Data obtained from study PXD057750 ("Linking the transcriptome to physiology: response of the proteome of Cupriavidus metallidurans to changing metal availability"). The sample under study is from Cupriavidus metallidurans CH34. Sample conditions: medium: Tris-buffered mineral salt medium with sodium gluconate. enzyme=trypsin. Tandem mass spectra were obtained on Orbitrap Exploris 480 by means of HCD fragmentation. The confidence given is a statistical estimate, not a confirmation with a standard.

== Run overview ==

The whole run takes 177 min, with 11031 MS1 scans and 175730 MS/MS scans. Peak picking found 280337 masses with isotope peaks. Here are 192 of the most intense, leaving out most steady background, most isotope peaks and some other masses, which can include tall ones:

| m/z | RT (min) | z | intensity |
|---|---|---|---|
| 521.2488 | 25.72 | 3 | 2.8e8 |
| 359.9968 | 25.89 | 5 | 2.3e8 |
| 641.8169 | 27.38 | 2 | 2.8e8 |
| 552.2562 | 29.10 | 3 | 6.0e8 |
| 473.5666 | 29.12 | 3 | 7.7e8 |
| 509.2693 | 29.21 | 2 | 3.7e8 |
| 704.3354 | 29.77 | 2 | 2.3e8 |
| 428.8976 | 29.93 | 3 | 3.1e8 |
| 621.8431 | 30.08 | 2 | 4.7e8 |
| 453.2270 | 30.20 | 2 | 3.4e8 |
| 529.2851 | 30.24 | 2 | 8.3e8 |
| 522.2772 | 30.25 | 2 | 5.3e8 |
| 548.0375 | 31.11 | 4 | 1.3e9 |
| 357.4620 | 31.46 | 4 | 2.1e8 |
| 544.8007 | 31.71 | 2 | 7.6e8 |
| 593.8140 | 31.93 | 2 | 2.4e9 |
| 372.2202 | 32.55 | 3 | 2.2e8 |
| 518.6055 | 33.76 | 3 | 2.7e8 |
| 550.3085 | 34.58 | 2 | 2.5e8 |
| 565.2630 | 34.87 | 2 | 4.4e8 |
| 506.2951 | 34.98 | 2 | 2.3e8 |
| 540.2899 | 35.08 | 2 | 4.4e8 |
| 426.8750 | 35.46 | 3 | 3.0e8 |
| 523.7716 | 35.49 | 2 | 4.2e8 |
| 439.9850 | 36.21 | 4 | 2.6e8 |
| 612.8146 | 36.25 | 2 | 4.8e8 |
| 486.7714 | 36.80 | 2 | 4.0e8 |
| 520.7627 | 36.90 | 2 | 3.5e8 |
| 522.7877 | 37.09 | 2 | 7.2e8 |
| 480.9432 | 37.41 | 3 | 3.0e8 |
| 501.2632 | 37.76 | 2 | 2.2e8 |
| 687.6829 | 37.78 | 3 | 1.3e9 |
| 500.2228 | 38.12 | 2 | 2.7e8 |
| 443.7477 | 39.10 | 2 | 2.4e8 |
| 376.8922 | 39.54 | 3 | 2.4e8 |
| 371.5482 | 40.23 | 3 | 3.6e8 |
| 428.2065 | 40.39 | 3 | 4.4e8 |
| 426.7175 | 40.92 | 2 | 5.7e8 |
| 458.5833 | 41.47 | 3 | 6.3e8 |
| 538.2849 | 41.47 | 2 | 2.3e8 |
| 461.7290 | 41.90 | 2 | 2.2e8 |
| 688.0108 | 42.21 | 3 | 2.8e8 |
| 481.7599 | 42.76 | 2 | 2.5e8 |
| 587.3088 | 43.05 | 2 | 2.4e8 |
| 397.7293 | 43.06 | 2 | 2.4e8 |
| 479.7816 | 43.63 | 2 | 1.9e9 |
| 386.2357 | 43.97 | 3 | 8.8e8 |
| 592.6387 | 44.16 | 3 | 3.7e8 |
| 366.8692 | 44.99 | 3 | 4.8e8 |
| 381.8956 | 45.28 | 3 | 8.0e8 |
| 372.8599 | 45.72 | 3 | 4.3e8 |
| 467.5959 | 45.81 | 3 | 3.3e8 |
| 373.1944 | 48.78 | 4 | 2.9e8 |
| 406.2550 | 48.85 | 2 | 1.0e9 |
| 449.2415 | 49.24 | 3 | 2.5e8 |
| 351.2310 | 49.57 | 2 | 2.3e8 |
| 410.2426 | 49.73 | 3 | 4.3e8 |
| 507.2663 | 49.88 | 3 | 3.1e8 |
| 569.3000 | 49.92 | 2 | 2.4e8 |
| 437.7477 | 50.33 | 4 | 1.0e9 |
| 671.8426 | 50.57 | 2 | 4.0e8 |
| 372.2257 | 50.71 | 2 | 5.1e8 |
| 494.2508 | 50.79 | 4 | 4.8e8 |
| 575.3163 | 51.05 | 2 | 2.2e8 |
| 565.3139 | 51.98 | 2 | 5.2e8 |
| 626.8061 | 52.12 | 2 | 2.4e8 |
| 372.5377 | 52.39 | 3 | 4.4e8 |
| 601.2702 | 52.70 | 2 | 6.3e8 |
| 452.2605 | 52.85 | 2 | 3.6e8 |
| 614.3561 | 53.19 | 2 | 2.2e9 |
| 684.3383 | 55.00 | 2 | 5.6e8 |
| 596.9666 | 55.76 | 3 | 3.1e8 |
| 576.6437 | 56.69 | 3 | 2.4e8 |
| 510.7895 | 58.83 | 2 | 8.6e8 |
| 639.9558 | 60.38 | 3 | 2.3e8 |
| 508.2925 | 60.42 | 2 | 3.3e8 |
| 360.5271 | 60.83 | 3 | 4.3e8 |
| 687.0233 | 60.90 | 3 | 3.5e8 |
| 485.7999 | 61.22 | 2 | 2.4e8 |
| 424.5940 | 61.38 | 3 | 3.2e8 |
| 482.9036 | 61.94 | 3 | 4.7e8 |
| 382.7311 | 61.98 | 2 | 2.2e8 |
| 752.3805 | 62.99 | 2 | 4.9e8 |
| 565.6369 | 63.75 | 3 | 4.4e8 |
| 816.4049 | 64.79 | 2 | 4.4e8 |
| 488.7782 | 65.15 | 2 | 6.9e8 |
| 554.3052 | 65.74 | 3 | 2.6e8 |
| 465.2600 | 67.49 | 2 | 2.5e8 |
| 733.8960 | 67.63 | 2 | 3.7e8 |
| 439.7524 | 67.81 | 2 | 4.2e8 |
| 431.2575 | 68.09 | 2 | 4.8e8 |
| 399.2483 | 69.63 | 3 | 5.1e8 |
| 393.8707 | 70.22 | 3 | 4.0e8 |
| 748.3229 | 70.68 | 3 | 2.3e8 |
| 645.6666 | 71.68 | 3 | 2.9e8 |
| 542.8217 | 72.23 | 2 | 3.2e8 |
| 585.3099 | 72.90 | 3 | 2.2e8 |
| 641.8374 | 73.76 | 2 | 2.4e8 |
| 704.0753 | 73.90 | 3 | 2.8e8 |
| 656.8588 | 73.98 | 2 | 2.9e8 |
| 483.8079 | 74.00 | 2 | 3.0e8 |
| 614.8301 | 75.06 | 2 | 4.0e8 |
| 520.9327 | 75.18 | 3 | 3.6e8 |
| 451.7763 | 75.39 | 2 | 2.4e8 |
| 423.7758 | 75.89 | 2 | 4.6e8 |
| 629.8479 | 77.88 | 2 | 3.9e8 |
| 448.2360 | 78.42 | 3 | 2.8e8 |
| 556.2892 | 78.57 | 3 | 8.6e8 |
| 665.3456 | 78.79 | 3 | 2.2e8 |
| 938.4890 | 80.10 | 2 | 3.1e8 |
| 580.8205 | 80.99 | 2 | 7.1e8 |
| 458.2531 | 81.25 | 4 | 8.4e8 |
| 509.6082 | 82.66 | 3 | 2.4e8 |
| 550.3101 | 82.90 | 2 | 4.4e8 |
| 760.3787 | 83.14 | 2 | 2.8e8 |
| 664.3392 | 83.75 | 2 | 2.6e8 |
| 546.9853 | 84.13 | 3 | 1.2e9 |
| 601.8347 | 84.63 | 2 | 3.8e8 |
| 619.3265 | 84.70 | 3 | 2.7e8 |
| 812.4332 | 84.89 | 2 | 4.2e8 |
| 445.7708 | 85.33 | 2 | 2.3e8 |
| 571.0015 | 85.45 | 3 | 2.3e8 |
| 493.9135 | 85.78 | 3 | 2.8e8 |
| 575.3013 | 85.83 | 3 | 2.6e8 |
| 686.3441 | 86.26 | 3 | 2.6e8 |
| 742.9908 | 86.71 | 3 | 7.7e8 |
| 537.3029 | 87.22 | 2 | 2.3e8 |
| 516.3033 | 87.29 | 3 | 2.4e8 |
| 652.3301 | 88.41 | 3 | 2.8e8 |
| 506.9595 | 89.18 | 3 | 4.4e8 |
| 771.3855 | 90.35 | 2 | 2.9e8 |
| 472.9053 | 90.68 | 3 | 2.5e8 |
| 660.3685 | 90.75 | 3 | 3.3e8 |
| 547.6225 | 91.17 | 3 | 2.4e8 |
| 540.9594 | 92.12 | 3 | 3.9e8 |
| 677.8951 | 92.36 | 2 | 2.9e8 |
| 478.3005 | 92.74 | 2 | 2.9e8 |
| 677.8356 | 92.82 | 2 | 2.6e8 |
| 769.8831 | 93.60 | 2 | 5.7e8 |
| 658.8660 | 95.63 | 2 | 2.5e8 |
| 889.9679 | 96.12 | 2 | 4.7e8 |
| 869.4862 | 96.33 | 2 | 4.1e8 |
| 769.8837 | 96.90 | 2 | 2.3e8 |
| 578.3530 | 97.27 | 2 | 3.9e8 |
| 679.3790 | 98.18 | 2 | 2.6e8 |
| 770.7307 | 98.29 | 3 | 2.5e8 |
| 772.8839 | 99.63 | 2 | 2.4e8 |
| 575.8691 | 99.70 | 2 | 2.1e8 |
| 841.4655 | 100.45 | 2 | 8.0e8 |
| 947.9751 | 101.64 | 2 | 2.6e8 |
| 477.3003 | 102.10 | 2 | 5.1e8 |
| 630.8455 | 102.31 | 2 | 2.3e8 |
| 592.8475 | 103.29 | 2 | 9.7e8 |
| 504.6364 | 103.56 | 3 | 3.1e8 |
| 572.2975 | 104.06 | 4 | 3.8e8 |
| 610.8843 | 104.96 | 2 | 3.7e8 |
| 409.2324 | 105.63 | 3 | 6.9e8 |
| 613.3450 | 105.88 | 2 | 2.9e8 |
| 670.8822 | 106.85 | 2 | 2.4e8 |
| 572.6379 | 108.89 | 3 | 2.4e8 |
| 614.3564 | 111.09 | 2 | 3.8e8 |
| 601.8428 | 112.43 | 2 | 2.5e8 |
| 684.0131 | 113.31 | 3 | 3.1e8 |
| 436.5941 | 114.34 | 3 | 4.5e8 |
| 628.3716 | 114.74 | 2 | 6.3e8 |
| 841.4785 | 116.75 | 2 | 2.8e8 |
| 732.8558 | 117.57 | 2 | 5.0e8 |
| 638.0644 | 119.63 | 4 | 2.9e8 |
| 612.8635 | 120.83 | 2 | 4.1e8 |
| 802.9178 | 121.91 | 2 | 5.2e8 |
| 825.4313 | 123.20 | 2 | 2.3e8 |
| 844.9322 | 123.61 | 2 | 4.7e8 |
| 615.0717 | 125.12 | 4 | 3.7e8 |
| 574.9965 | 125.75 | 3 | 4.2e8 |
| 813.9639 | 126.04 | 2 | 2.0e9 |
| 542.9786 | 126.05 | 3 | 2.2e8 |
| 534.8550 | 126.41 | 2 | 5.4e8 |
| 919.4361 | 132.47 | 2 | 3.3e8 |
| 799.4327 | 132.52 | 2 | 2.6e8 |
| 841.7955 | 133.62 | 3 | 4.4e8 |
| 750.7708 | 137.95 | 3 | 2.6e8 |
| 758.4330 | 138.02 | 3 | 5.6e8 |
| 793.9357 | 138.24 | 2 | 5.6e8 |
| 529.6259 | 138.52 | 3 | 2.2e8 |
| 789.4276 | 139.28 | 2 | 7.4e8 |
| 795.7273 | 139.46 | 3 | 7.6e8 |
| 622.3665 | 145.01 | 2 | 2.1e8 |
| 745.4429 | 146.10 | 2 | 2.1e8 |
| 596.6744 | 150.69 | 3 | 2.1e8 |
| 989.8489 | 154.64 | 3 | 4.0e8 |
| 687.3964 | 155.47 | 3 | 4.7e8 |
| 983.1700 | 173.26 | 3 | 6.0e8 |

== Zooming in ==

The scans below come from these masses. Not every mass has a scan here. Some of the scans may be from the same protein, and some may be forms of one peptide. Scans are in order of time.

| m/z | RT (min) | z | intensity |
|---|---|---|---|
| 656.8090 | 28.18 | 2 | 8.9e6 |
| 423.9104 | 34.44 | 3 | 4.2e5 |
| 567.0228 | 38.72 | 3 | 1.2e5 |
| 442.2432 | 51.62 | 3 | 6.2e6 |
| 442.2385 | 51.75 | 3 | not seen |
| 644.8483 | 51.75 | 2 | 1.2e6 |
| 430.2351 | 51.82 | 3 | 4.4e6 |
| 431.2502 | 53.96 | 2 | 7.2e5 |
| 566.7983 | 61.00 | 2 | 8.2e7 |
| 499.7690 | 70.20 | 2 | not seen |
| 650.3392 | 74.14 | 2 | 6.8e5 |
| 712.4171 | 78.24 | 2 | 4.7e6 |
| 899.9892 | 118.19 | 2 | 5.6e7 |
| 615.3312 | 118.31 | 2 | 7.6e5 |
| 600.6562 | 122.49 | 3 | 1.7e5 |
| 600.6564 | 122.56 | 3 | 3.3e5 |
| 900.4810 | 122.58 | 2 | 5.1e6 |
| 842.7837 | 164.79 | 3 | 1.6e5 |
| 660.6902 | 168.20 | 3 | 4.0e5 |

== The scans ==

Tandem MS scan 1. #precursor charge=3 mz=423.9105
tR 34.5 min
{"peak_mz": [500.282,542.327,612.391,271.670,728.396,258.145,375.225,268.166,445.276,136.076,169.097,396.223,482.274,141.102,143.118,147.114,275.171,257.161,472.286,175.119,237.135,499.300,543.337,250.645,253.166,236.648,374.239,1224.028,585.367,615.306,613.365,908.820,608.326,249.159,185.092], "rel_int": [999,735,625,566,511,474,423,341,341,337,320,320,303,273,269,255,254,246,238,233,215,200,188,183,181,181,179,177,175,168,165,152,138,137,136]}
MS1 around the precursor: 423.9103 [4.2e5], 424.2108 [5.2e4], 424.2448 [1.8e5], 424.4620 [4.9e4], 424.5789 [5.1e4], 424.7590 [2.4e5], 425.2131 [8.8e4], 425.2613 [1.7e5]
Assignments: y1+ 147.114, y2+ 275.171, y3+ 374.239, y4+ 445.276, y5+ 542.327, y5++ 271.670, b4+ 500.282, b4++ 250.645, b5+ 613.365, b6+ 728.396, y2-H2O+ 257.161, y2-NH3+ 258.145, b2-NH3+ 253.166, b4-H2O+ 482.274, a4+ 472.286, a5+ 585.367, PA-CO internal 141.102, PA internal 169.097, PAV internal 268.166, PAVQ internal 396.223
Hits:
  LRETIDPAVQK (firm)

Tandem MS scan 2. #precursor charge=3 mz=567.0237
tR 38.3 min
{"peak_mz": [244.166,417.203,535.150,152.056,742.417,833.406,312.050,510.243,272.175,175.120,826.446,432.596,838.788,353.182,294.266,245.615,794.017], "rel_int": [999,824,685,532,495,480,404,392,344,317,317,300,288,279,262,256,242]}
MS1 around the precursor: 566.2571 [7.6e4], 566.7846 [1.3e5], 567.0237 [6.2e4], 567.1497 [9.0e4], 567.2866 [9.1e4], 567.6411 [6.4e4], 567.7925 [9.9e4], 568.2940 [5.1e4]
Assignments: none made
Hits: unknown

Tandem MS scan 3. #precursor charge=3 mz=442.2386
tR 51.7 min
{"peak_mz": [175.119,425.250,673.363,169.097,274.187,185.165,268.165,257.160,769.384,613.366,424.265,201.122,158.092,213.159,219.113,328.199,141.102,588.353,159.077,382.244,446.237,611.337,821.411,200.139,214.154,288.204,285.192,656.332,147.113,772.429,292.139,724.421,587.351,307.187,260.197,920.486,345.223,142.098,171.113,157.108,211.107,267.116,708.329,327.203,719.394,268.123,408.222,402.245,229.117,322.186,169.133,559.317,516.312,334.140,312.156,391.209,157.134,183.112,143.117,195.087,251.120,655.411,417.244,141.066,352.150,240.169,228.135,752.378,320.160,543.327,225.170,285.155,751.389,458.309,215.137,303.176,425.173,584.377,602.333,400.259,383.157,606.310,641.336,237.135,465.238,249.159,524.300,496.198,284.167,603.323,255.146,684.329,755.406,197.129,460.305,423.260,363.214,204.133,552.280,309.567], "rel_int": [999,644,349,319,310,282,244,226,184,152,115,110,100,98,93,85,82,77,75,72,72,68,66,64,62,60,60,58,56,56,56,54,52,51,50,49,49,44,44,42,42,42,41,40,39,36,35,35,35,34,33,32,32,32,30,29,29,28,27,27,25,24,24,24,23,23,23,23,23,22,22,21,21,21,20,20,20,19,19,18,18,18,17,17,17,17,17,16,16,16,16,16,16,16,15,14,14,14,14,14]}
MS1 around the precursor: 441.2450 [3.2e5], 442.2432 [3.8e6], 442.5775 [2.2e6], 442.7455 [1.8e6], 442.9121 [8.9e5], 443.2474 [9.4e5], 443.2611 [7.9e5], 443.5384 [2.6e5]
Assignments: y1+ 175.119, y2+ 322.186, y5+ 708.329, y6+ 821.411, y7+ 920.486, y10++ 606.310, b3+ 268.165, y1-H2O+ 157.108, y1-NH3+ 158.092, a3+ 240.169, PGH internal 292.139, PGHV internal 391.209
Hits:
  IPGHVIEQEFR (tentative)

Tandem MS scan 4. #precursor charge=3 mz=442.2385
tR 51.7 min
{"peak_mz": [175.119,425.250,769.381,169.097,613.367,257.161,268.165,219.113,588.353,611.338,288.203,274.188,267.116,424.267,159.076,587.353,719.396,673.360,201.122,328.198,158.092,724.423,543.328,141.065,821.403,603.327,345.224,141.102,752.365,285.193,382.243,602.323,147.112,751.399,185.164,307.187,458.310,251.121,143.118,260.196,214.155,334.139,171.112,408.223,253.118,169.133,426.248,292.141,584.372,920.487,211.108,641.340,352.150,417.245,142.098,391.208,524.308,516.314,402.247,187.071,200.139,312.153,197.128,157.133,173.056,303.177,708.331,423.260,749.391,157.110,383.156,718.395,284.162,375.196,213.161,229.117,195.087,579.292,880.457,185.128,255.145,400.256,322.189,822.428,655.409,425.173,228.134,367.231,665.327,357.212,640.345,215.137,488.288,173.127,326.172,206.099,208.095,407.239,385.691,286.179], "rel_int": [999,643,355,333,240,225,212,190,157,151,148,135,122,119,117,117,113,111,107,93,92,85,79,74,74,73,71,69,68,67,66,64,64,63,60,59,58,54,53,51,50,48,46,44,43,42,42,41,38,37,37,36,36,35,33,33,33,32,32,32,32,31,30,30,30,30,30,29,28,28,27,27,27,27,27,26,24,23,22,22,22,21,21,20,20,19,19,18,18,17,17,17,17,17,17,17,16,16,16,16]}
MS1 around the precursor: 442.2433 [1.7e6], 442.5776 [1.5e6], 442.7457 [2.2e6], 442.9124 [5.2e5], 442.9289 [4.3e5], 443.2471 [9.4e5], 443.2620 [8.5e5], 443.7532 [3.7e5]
Assignments: y1+ 175.119, y2+ 322.189, y4+ 579.292, y5+ 708.331, y6+ 821.403, y7+ 920.487, b3+ 268.165, y1-H2O+ 157.110, y1-NH3+ 158.092
Hits:
  IPGHVIEQEFR (tentative)

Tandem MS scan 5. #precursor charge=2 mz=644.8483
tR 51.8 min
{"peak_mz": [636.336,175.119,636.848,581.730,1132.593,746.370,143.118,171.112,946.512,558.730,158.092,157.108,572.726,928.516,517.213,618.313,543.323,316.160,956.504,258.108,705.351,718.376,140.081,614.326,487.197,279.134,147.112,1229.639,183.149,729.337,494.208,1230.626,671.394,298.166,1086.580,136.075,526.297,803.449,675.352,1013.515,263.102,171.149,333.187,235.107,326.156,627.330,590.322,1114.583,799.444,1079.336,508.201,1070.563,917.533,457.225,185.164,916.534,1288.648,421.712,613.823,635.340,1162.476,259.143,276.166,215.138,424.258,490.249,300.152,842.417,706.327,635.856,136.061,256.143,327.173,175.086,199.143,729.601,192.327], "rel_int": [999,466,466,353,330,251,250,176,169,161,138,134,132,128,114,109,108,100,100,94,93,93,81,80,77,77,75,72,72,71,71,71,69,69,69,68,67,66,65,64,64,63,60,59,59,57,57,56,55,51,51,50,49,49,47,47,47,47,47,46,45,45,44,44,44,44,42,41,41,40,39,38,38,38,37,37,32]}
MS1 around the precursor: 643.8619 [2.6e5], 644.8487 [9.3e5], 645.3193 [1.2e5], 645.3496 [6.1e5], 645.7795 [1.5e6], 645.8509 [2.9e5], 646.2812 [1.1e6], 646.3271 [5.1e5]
Assignments: y1+ 175.119, y2+ 276.166, y3+ 333.187, y5+ 543.323, y6+ 671.394, y7+ 799.444, y8+ 946.512, y9+ 1132.593, b3+ 490.249, b4+ 618.313, b5+ 746.370, b7+ 956.504, b8+ 1013.515, b9+ 1114.583, y1-H2O+ 157.108, y1-NH3+ 158.092, y2-NH3+ 259.143, y3-NH3+ 316.160, y5-NH3+ 526.297, y8-H2O+ 928.516, b2-NH3+ 326.156, b5-NH3+ 729.337, a4+ 590.322, a5+ 718.376, a9+ 1086.580, precursor-H2O++ 635.856, precursor-NH3++ 636.336, IG-CO internal 143.118, IG internal 171.112
Hits:
  RWFQQPIGTR (firm)

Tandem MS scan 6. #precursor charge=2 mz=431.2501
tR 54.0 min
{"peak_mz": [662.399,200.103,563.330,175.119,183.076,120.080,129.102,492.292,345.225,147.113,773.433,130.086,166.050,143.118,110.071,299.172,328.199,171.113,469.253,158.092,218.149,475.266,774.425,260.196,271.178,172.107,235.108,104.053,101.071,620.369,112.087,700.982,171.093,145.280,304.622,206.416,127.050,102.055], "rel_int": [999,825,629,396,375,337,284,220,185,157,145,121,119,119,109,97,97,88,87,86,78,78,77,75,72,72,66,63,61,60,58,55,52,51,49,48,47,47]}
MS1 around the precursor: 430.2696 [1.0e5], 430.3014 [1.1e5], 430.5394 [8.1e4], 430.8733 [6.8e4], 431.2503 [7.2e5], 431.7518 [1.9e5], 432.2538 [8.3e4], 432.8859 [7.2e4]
Assignments: y1+ 175.119, y3+ 345.225, y4+ 492.292, y5+ 563.330, y6+ 662.399, b2+ 200.103, b3+ 299.172, y1-NH3+ 158.092, y3-NH3+ 328.199, y4-NH3+ 475.266, y7-NH3+ 773.433, b2-NH3+ 183.076, a2+ 172.107, a3+ 271.178, VA-CO internal 143.118, VA internal 171.113, immonium Q 101.071, immonium R-NH3 112.087, immonium F 120.080
Hits:
  AQVAFGLR (good)

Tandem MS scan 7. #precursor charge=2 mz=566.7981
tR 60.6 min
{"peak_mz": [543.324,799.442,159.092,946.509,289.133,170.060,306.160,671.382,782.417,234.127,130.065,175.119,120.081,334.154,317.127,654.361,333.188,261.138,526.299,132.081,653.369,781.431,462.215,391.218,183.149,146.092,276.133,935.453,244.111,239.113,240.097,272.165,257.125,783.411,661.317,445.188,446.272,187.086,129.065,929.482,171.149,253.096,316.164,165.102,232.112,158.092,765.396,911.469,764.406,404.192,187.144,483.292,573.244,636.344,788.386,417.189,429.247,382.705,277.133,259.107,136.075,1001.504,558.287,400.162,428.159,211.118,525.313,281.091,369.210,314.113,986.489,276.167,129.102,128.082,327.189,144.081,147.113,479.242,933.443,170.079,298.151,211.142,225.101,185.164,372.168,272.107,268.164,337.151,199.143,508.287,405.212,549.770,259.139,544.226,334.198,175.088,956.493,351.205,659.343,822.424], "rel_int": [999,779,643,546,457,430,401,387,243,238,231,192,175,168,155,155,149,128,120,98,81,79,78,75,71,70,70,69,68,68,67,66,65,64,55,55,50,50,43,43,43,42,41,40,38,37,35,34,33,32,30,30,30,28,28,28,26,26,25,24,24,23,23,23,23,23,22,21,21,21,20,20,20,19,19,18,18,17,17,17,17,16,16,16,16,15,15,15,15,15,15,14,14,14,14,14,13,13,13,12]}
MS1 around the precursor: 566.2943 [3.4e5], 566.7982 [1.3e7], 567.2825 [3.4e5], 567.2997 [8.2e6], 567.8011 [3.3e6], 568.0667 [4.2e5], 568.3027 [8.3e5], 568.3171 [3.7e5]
Compared with scan 5, the neutral mass is about 156.10 Da lighter. Recurring here: scan 5's y1+, y2+, y3+, y5+, y6+, y7+ and y8+. Moved by the same mass: that scan's b3+ to 334.154 (b2+ here), b4+ to 462.215 (b3+ here).
Assignments: y1+ 175.119, y2+ 276.167, y3+ 333.188, y4+ 446.272, y5+ 543.324, y5++ 272.165, y6+ 671.382, y7+ 799.442, y8+ 946.509, b2+ 334.154, b3+ 462.215, y1-NH3+ 158.092, y2-NH3+ 259.139, y3-NH3+ 316.164, y4-NH3+ 429.247, y5-H2O+ 525.313, y5-NH3+ 526.299, y6-H2O+ 653.369, y6-NH3+ 654.361, y6-H2O++ 327.189, y7-H2O+ 781.431, y7-NH3+ 782.417, y7-H2O++ 391.218, y8-NH3+ 929.482, b3-NH3+ 445.188, b4-NH3+ 573.244, a2+ 306.160, precursor-NH3++ 558.287, PI-CO internal 183.149, PI internal 211.142, QQ internal 257.125, PIG internal 268.164, FQ internal 276.133, PIGT internal 369.210, FQQ internal 404.192, immonium F 120.081, immonium W 159.092
Hits:
  WFQQPIGTR (firm)

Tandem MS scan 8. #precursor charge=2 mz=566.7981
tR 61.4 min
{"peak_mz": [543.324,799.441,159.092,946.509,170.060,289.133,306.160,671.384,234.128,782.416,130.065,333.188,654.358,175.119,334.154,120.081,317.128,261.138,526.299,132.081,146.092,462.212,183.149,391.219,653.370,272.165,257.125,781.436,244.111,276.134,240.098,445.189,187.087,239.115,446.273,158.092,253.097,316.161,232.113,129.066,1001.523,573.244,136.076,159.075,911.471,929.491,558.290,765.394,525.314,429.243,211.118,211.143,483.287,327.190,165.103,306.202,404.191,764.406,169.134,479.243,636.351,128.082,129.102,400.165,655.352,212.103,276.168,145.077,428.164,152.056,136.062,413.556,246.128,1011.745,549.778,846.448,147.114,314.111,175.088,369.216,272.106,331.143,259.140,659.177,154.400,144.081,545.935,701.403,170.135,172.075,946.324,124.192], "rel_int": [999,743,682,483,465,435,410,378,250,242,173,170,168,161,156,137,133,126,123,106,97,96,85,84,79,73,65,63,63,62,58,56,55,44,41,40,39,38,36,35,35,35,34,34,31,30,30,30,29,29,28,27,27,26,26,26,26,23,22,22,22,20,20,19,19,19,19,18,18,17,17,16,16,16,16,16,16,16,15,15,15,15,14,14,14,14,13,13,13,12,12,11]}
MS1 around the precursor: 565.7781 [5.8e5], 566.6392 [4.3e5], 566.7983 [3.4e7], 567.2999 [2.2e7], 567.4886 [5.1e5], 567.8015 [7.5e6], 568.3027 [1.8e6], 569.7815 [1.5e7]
Same precursor as scan 7. The peaks in common include scan 7's y2+, y3+, y4+, y5+, y5++, y6+, y7+ and y8+.
Assignments: y1+ 175.119, y2+ 276.168, y3+ 333.188, y4+ 446.273, y5+ 543.324, y5++ 272.165, y6+ 671.384, y7+ 799.441, y8+ 946.509, b2+ 334.154, b3+ 462.212, y1-NH3+ 158.092, y2-NH3+ 259.140, y3-NH3+ 316.161, y4-NH3+ 429.243, y5-H2O+ 525.314, y5-NH3+ 526.299, y6-H2O+ 653.370, y6-NH3+ 654.358, y6-H2O++ 327.190, y7-H2O+ 781.436, y7-NH3+ 782.416, y7-H2O++ 391.219, y8-NH3+ 929.491, b3-NH3+ 445.189, b4-NH3+ 573.244, a2+ 306.160, precursor-NH3++ 558.290, GT internal 159.075, PI-CO internal 183.149, PI internal 211.143, QQ internal 257.125, FQ internal 276.134, PIGT internal 369.216, FQQ internal 404.191, immonium F 120.081, immonium W 159.092
Hits:
  WFQQPIGTR (firm)

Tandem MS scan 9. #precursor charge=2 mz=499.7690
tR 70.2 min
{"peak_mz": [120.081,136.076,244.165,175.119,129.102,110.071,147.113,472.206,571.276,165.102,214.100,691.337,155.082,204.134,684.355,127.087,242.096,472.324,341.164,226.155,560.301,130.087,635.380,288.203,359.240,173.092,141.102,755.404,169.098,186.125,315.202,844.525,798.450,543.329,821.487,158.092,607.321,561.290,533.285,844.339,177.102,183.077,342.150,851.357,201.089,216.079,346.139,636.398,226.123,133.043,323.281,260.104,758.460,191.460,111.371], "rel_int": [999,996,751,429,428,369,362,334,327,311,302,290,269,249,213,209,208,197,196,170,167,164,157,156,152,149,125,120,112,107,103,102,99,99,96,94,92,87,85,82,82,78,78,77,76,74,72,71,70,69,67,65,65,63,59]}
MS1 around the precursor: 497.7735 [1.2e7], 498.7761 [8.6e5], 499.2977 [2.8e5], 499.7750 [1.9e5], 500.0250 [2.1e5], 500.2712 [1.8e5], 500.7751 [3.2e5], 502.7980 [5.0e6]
Assignments: y1+ 175.119, y2+ 288.203, y3+ 359.240, y4+ 472.324, y6+ 798.450, b2+ 201.089, y1-NH3+ 158.092, b2-H2O+ 183.077, b3-H2O+ 346.139, a2+ 173.092, immonium Y 136.076
Hits:
  EAYYLALR (firm)

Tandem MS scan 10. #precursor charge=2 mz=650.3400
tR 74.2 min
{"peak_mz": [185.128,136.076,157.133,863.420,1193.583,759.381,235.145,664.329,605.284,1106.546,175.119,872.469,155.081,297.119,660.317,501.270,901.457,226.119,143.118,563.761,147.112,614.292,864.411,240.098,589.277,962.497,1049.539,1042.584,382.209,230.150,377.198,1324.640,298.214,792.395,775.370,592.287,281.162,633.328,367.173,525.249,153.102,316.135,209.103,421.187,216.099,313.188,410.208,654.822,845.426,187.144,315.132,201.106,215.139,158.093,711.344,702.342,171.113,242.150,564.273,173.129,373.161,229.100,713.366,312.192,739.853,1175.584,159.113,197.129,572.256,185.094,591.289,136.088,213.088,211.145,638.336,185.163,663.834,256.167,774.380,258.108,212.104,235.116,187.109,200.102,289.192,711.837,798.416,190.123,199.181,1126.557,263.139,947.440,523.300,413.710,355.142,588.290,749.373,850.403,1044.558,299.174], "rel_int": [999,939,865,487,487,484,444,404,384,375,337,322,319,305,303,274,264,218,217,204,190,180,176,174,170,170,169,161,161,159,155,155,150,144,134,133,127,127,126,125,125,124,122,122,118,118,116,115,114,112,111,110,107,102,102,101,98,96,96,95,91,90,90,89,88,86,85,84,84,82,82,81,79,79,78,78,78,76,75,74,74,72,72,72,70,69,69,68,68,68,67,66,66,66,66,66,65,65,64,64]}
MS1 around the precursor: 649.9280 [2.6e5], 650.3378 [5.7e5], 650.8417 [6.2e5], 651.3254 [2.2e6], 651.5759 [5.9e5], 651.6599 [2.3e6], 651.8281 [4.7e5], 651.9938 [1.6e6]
Assignments: y1+ 175.119, y3+ 377.198, y5+ 589.277, y6+ 660.317, y7+ 759.381, y8+ 872.469, y10+ 1042.584, b2+ 258.108, b3+ 315.132, y1-NH3+ 158.093, y5-NH3+ 572.256, b2-H2O+ 240.098, b3-H2O+ 297.119, b4-H2O+ 410.208
Hits:
  EQGLIVAPDMAR (firm)

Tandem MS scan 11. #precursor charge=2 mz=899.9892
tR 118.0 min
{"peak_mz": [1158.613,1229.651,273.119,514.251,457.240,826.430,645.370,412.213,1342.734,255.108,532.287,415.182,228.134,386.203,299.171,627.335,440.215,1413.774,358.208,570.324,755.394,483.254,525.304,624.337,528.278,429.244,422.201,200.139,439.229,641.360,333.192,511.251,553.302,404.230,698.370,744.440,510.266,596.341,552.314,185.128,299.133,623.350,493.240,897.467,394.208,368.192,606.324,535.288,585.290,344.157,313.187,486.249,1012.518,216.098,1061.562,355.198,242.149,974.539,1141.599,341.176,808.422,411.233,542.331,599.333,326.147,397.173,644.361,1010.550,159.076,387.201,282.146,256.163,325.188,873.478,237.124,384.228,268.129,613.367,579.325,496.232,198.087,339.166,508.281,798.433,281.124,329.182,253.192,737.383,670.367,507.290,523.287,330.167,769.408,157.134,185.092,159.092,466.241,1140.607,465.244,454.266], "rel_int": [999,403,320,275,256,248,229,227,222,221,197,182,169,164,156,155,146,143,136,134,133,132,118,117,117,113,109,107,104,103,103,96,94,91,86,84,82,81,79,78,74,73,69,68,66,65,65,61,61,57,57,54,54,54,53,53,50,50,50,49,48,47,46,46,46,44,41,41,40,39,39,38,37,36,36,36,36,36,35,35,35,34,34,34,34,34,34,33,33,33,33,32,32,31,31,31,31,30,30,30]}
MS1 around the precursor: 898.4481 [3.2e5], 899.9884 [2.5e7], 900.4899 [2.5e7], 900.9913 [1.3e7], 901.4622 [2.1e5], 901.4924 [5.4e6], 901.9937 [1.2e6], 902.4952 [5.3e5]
Assignments: y2+ 333.192, y3+ 404.230, y4+ 532.287, y5+ 645.370, y6+ 744.440, y7+ 873.478, y8+ 974.539, y9+ 1061.562, y10+ 1158.613, y11+ 1229.651, y12+ 1342.734, y13+ 1413.774, b2+ 159.076, b3+ 273.119, b4+ 386.203, b5+ 457.240, b6+ 570.324, b7+ 641.360, y3-NH3+ 387.201, y10-H2O+ 1140.607, y11-H2O++ 606.324, b3-H2O+ 255.108, b4-H2O+ 368.192, b5-H2O+ 439.229, b5-NH3+ 440.215, b6-H2O+ 552.314, b6-NH3+ 553.302, b7-H2O+ 623.350, b7-NH3+ 624.337, b9-NH3+ 808.422, a4+ 358.208, a5+ 429.244, a6+ 542.331, a7+ 613.367, LA-CO internal 157.134, PS internal 185.092, LA internal 185.128, TN-H2O internal 198.087, NL-CO internal 200.139, TN internal 216.098, NL internal 228.134, LQ internal 242.149, NLA internal 299.171, LQA internal 313.187, TNL internal 329.182, TEV internal 330.167, PSTE internal 415.182, PSTEV internal 514.251, PSTEVL internal 627.335, immonium W 159.092
Hits:
  GTNLALAPSTEVLQAWK (firm)

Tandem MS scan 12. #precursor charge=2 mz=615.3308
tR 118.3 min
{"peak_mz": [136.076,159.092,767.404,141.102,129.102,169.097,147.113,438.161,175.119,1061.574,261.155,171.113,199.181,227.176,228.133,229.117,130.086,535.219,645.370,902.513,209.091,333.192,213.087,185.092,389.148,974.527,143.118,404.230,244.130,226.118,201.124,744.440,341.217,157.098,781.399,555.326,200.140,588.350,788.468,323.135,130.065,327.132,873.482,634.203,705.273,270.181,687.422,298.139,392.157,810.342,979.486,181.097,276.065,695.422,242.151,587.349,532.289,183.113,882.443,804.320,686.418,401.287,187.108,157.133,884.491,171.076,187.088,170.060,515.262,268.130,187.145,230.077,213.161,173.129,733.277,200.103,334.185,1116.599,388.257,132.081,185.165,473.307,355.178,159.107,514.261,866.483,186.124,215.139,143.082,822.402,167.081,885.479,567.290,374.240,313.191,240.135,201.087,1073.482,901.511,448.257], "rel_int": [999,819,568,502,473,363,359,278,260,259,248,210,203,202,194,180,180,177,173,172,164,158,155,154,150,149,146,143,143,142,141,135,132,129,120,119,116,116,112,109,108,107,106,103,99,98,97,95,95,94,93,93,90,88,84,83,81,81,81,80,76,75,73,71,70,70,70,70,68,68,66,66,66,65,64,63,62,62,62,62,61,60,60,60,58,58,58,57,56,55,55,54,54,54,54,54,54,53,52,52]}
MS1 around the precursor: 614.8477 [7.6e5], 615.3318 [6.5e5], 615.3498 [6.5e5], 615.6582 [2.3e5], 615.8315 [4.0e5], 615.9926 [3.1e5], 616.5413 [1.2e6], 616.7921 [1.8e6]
Relative to scan 11, this peptide measures about 569.32 Da lighter. Shared peaks include that scan's y2+, y3+, y4+, y5+, y6+, y7+, y8+ and y9+.
Assignments: y1+ 147.113, y2+ 333.192, y3+ 404.230, y4+ 532.289, y5+ 645.370, y6+ 744.440, y7+ 873.482, y8+ 974.527, y9+ 1061.574, b2+ 169.097, y1-H2O+ 129.102, y1-NH3+ 130.086, y4-NH3+ 515.262, a2+ 141.102, a3+ 228.133, VLQ internal 341.217, immonium W 159.092
Hits:
  APSTEVLQAWK (firm)

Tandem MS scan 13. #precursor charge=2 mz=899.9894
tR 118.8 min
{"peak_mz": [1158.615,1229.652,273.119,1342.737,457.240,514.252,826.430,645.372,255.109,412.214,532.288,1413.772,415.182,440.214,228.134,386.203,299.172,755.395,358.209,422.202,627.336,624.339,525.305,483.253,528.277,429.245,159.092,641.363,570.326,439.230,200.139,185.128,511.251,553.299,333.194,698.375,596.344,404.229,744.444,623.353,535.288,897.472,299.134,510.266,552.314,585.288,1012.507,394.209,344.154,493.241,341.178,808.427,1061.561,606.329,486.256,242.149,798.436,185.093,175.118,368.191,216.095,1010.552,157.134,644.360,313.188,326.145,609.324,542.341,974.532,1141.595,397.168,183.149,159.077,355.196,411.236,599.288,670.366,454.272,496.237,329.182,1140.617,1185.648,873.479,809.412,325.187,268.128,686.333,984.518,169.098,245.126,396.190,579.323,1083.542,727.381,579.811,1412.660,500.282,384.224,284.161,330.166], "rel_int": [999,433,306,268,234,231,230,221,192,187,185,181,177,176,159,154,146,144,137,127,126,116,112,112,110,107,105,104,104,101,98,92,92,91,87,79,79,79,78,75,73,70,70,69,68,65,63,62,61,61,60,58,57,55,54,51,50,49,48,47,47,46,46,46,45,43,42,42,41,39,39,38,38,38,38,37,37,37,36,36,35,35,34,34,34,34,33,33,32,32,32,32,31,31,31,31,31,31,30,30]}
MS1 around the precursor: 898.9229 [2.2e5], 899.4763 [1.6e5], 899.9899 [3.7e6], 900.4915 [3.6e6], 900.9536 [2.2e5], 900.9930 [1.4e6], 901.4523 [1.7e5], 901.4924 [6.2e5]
The same precursor as scan 11. Recurring here: scan 11's y6+, y7+, y8+, y9+, y10+, y11+, y12+ and y13+.
Assignments: y2+ 333.194, y3+ 404.229, y4+ 532.288, y5+ 645.372, y6+ 744.444, y7+ 873.479, y8+ 974.532, y9+ 1061.561, y10+ 1158.615, y10++ 579.811, y11+ 1229.652, y12+ 1342.737, y13+ 1413.772, b2+ 159.077, b3+ 273.119, b4+ 386.203, b5+ 457.240, b6+ 570.326, b7+ 641.363, y10-NH3+ 1141.595, y11-H2O++ 606.329, b3-H2O+ 255.109, b4-H2O+ 368.191, b5-H2O+ 439.230, b5-NH3+ 440.214, b6-H2O+ 552.314, b6-NH3+ 553.299, b7-H2O+ 623.353, b7-NH3+ 624.339, b9-NH3+ 808.427, a3+ 245.126, a4+ 358.209, a5+ 429.245, LA-CO internal 157.134, AP internal 169.098, PS internal 185.093, LA internal 185.128, NL-CO internal 200.139, NL internal 228.134, LQ internal 242.149, NLA internal 299.172, LQA internal 313.188, TNL internal 329.182, TEV internal 330.166, PSTE internal 415.182, PSTEV internal 514.252, PSTEVL internal 627.336, immonium W 159.092
Hits:
  GTNLALAPSTEVLQAWK (firm)

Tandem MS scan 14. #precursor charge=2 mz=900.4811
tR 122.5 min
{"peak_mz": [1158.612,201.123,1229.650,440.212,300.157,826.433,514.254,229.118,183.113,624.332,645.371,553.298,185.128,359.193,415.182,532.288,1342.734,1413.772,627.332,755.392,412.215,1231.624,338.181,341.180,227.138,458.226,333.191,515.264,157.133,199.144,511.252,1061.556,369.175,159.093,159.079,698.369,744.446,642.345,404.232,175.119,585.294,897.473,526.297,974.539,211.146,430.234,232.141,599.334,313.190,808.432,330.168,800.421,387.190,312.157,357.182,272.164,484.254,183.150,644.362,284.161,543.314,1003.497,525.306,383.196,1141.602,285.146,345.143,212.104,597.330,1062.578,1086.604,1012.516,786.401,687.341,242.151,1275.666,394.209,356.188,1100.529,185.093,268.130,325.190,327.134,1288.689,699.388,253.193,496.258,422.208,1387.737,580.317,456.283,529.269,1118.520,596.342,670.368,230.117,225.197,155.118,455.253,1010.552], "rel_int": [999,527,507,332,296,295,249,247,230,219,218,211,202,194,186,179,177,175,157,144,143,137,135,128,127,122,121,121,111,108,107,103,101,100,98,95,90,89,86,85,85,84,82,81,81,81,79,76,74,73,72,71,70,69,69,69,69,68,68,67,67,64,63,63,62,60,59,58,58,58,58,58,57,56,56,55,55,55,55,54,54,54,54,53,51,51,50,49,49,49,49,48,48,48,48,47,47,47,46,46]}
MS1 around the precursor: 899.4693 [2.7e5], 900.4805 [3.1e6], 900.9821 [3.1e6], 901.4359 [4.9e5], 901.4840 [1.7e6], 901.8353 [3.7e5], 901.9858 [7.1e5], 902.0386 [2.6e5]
Against scan 13, this peptide measures about 0.98 Da heavier. Recurring here: scan 13's y5+, y6+, y8+, y9+, y10+, y11+, y12+ and y13+. Moved by the same mass: that scan's b4+ to 387.190, b5+ to 458.226, b7+ to 642.345.
Assignments: y2+ 333.191, y3+ 404.232, y4+ 532.288, y5+ 645.371, y6+ 744.446, y8+ 974.539, y9+ 1061.556, y10+ 1158.612, y11+ 1229.650, y12+ 1342.734, y13+ 1413.772, b2+ 159.079, b4+ 387.190, b5+ 458.226, b7+ 642.345, b9+ 826.433, y4-NH3+ 515.264, y10-NH3+ 1141.602, b4-H2O+ 369.175, b5-H2O+ 440.212, b6-H2O+ 553.298, b7-H2O+ 624.332, b9-H2O+ 808.432, a4+ 359.193, N[+0.9840]LA internal 300.157, TN[+0.9840]L-H2O internal 312.157, LQA internal 313.190, TN[+0.9840]L internal 330.168, PSTE internal 415.182, PSTEV internal 514.254, PSTEVL internal 627.332, immonium W 159.093
Hits:
  GTN[+0.9840]LALAPSTEVLQAWK (firm)

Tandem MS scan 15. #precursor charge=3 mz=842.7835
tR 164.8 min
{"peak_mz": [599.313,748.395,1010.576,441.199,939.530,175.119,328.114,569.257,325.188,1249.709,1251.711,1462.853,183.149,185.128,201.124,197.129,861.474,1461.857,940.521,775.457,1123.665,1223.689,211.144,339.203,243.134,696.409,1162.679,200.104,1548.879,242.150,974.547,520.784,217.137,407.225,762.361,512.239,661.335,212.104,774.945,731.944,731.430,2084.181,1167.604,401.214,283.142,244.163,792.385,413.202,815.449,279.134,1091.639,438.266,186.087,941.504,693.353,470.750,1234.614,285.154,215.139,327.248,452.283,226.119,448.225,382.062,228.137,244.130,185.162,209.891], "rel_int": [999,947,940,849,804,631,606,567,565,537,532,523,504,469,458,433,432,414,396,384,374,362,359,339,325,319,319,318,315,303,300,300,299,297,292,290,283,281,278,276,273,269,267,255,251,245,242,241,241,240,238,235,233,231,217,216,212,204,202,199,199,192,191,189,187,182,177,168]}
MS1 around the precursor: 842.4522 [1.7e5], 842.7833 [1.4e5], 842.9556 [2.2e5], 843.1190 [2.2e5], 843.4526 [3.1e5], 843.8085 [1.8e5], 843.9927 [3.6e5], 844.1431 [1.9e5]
Assignments: y1+ 175.119, y6+ 696.409, y9+ 939.530, y10+ 1010.576, y11+ 1123.665, y12+ 1251.711, y14+ 1461.857, y14++ 731.430, y15+ 1548.879, y15++ 774.945, b3+ 328.114, b4+ 441.199, b5+ 512.239, b6+ 569.257, b23-H2O++ 1167.604, a4+ 413.202, GSV-H2O internal 226.119, LAG internal 242.150, GSV internal 244.130, PIQ internal 339.203, y14+ isotope 1462.853
Hits:
  [-17.0265]-QSELAGFYVSPIQIAGSVAHVTLR (firm)

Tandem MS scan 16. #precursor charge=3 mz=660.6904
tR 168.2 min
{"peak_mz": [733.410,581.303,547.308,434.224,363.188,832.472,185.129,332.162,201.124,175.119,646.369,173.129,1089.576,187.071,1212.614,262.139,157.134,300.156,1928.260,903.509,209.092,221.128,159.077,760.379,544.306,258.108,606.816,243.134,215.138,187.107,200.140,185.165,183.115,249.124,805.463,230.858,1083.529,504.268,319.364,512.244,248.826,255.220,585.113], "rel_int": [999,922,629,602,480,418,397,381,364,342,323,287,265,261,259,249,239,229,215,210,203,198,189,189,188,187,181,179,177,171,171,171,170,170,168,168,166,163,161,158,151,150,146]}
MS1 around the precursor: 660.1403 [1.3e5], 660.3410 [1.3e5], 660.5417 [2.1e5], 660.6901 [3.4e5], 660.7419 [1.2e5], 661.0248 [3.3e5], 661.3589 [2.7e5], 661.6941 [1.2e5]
Assignments: y2+ 262.139, y3+ 363.188, y4+ 434.224, y5+ 547.308, y6+ 646.369, y7+ 733.410, y8+ 832.472, y9+ 903.509, y11+ 1089.576, b2+ 249.124, b3-H2O+ 332.162, b5-H2O+ 544.306, b7-H2O+ 760.379, a2+ 221.128, LA-CO internal 157.134, DA-CO internal 159.077, TV-CO internal 173.129, LA internal 185.129, DA internal 187.071, VS internal 187.107, TV internal 201.124, LE-CO internal 215.138, LE internal 243.134, DAA internal 258.108, LDA internal 300.156
Hits:
  FTTVLESLDAAVSVLATDK (firm)

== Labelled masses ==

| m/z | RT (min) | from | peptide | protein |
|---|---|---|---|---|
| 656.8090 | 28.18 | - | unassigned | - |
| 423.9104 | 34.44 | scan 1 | LRETIDPAVQK | Transcription regulator protein (Q1LPZ4) |
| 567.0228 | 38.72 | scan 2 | unassigned | - |
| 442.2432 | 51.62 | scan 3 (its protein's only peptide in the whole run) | IPGHVIEQEFR (uncertain) | glutathione-specific gamma-glutamylcyclotransferase (Q1LK16), if the peptide is right (rests on one peptide) |
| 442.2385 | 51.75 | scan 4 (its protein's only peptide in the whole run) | IPGHVIEQEFR (uncertain) | glutathione-specific gamma-glutamylcyclotransferase (Q1LK16), if the peptide is right (rests on one peptide) |
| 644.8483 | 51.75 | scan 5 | RWFQQPIGTR | gltI |
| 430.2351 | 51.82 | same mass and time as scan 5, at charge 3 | RWFQQPIGTR | gltI |
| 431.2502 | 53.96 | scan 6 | AQVAFGLR | Transcription regulator protein (Q1LPZ4) |
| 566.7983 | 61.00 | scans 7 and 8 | WFQQPIGTR | gltI |
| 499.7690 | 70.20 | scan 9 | EAYYLALR | Transcription regulator protein (Q1LPZ4) |
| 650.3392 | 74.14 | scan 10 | EQGLIVAPDMAR | Transcription regulator protein (Q1LPZ4) |
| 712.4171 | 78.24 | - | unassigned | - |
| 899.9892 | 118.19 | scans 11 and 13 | GTNLALAPSTEVLQAWK | gltI |
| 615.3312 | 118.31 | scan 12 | APSTEVLQAWK | gltI |
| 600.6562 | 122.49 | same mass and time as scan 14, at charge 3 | GTN[+0.9840]LALAPSTEVLQAWK | gltI |
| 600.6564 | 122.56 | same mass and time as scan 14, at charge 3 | GTN[+0.9840]LALAPSTEVLQAWK | gltI |
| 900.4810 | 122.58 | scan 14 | GTN[+0.9840]LALAPSTEVLQAWK | gltI |
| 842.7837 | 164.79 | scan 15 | [-17.0265]-QSELAGFYVSPIQIAGSVAHVTLR | Transcription regulator protein (Q1LPZ4) |
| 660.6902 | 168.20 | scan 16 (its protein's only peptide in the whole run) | FTTVLESLDAAVSVLATDK | histidine kinase (Q1LP45) (rests on one peptide) |

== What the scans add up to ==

- Scans 1, 6, 9, 10 and 15: 5 peptides of Transcription regulator protein (Rmet_0896, Q1LPZ4). These scans cover residues 90-100, 163-186, 203-214, 278-285 and 301-308 of its 365 residues.
- Scans 5, 7, 8, 11, 12, 13 and 14: 4 peptides of Glutamate/aspartate transport protein (ABC superfamily, peri_bind) high affinity periplasmic solute-binding protein (gltI, Q1LEI1). These scans cover residues 270-296 of its 304 residues.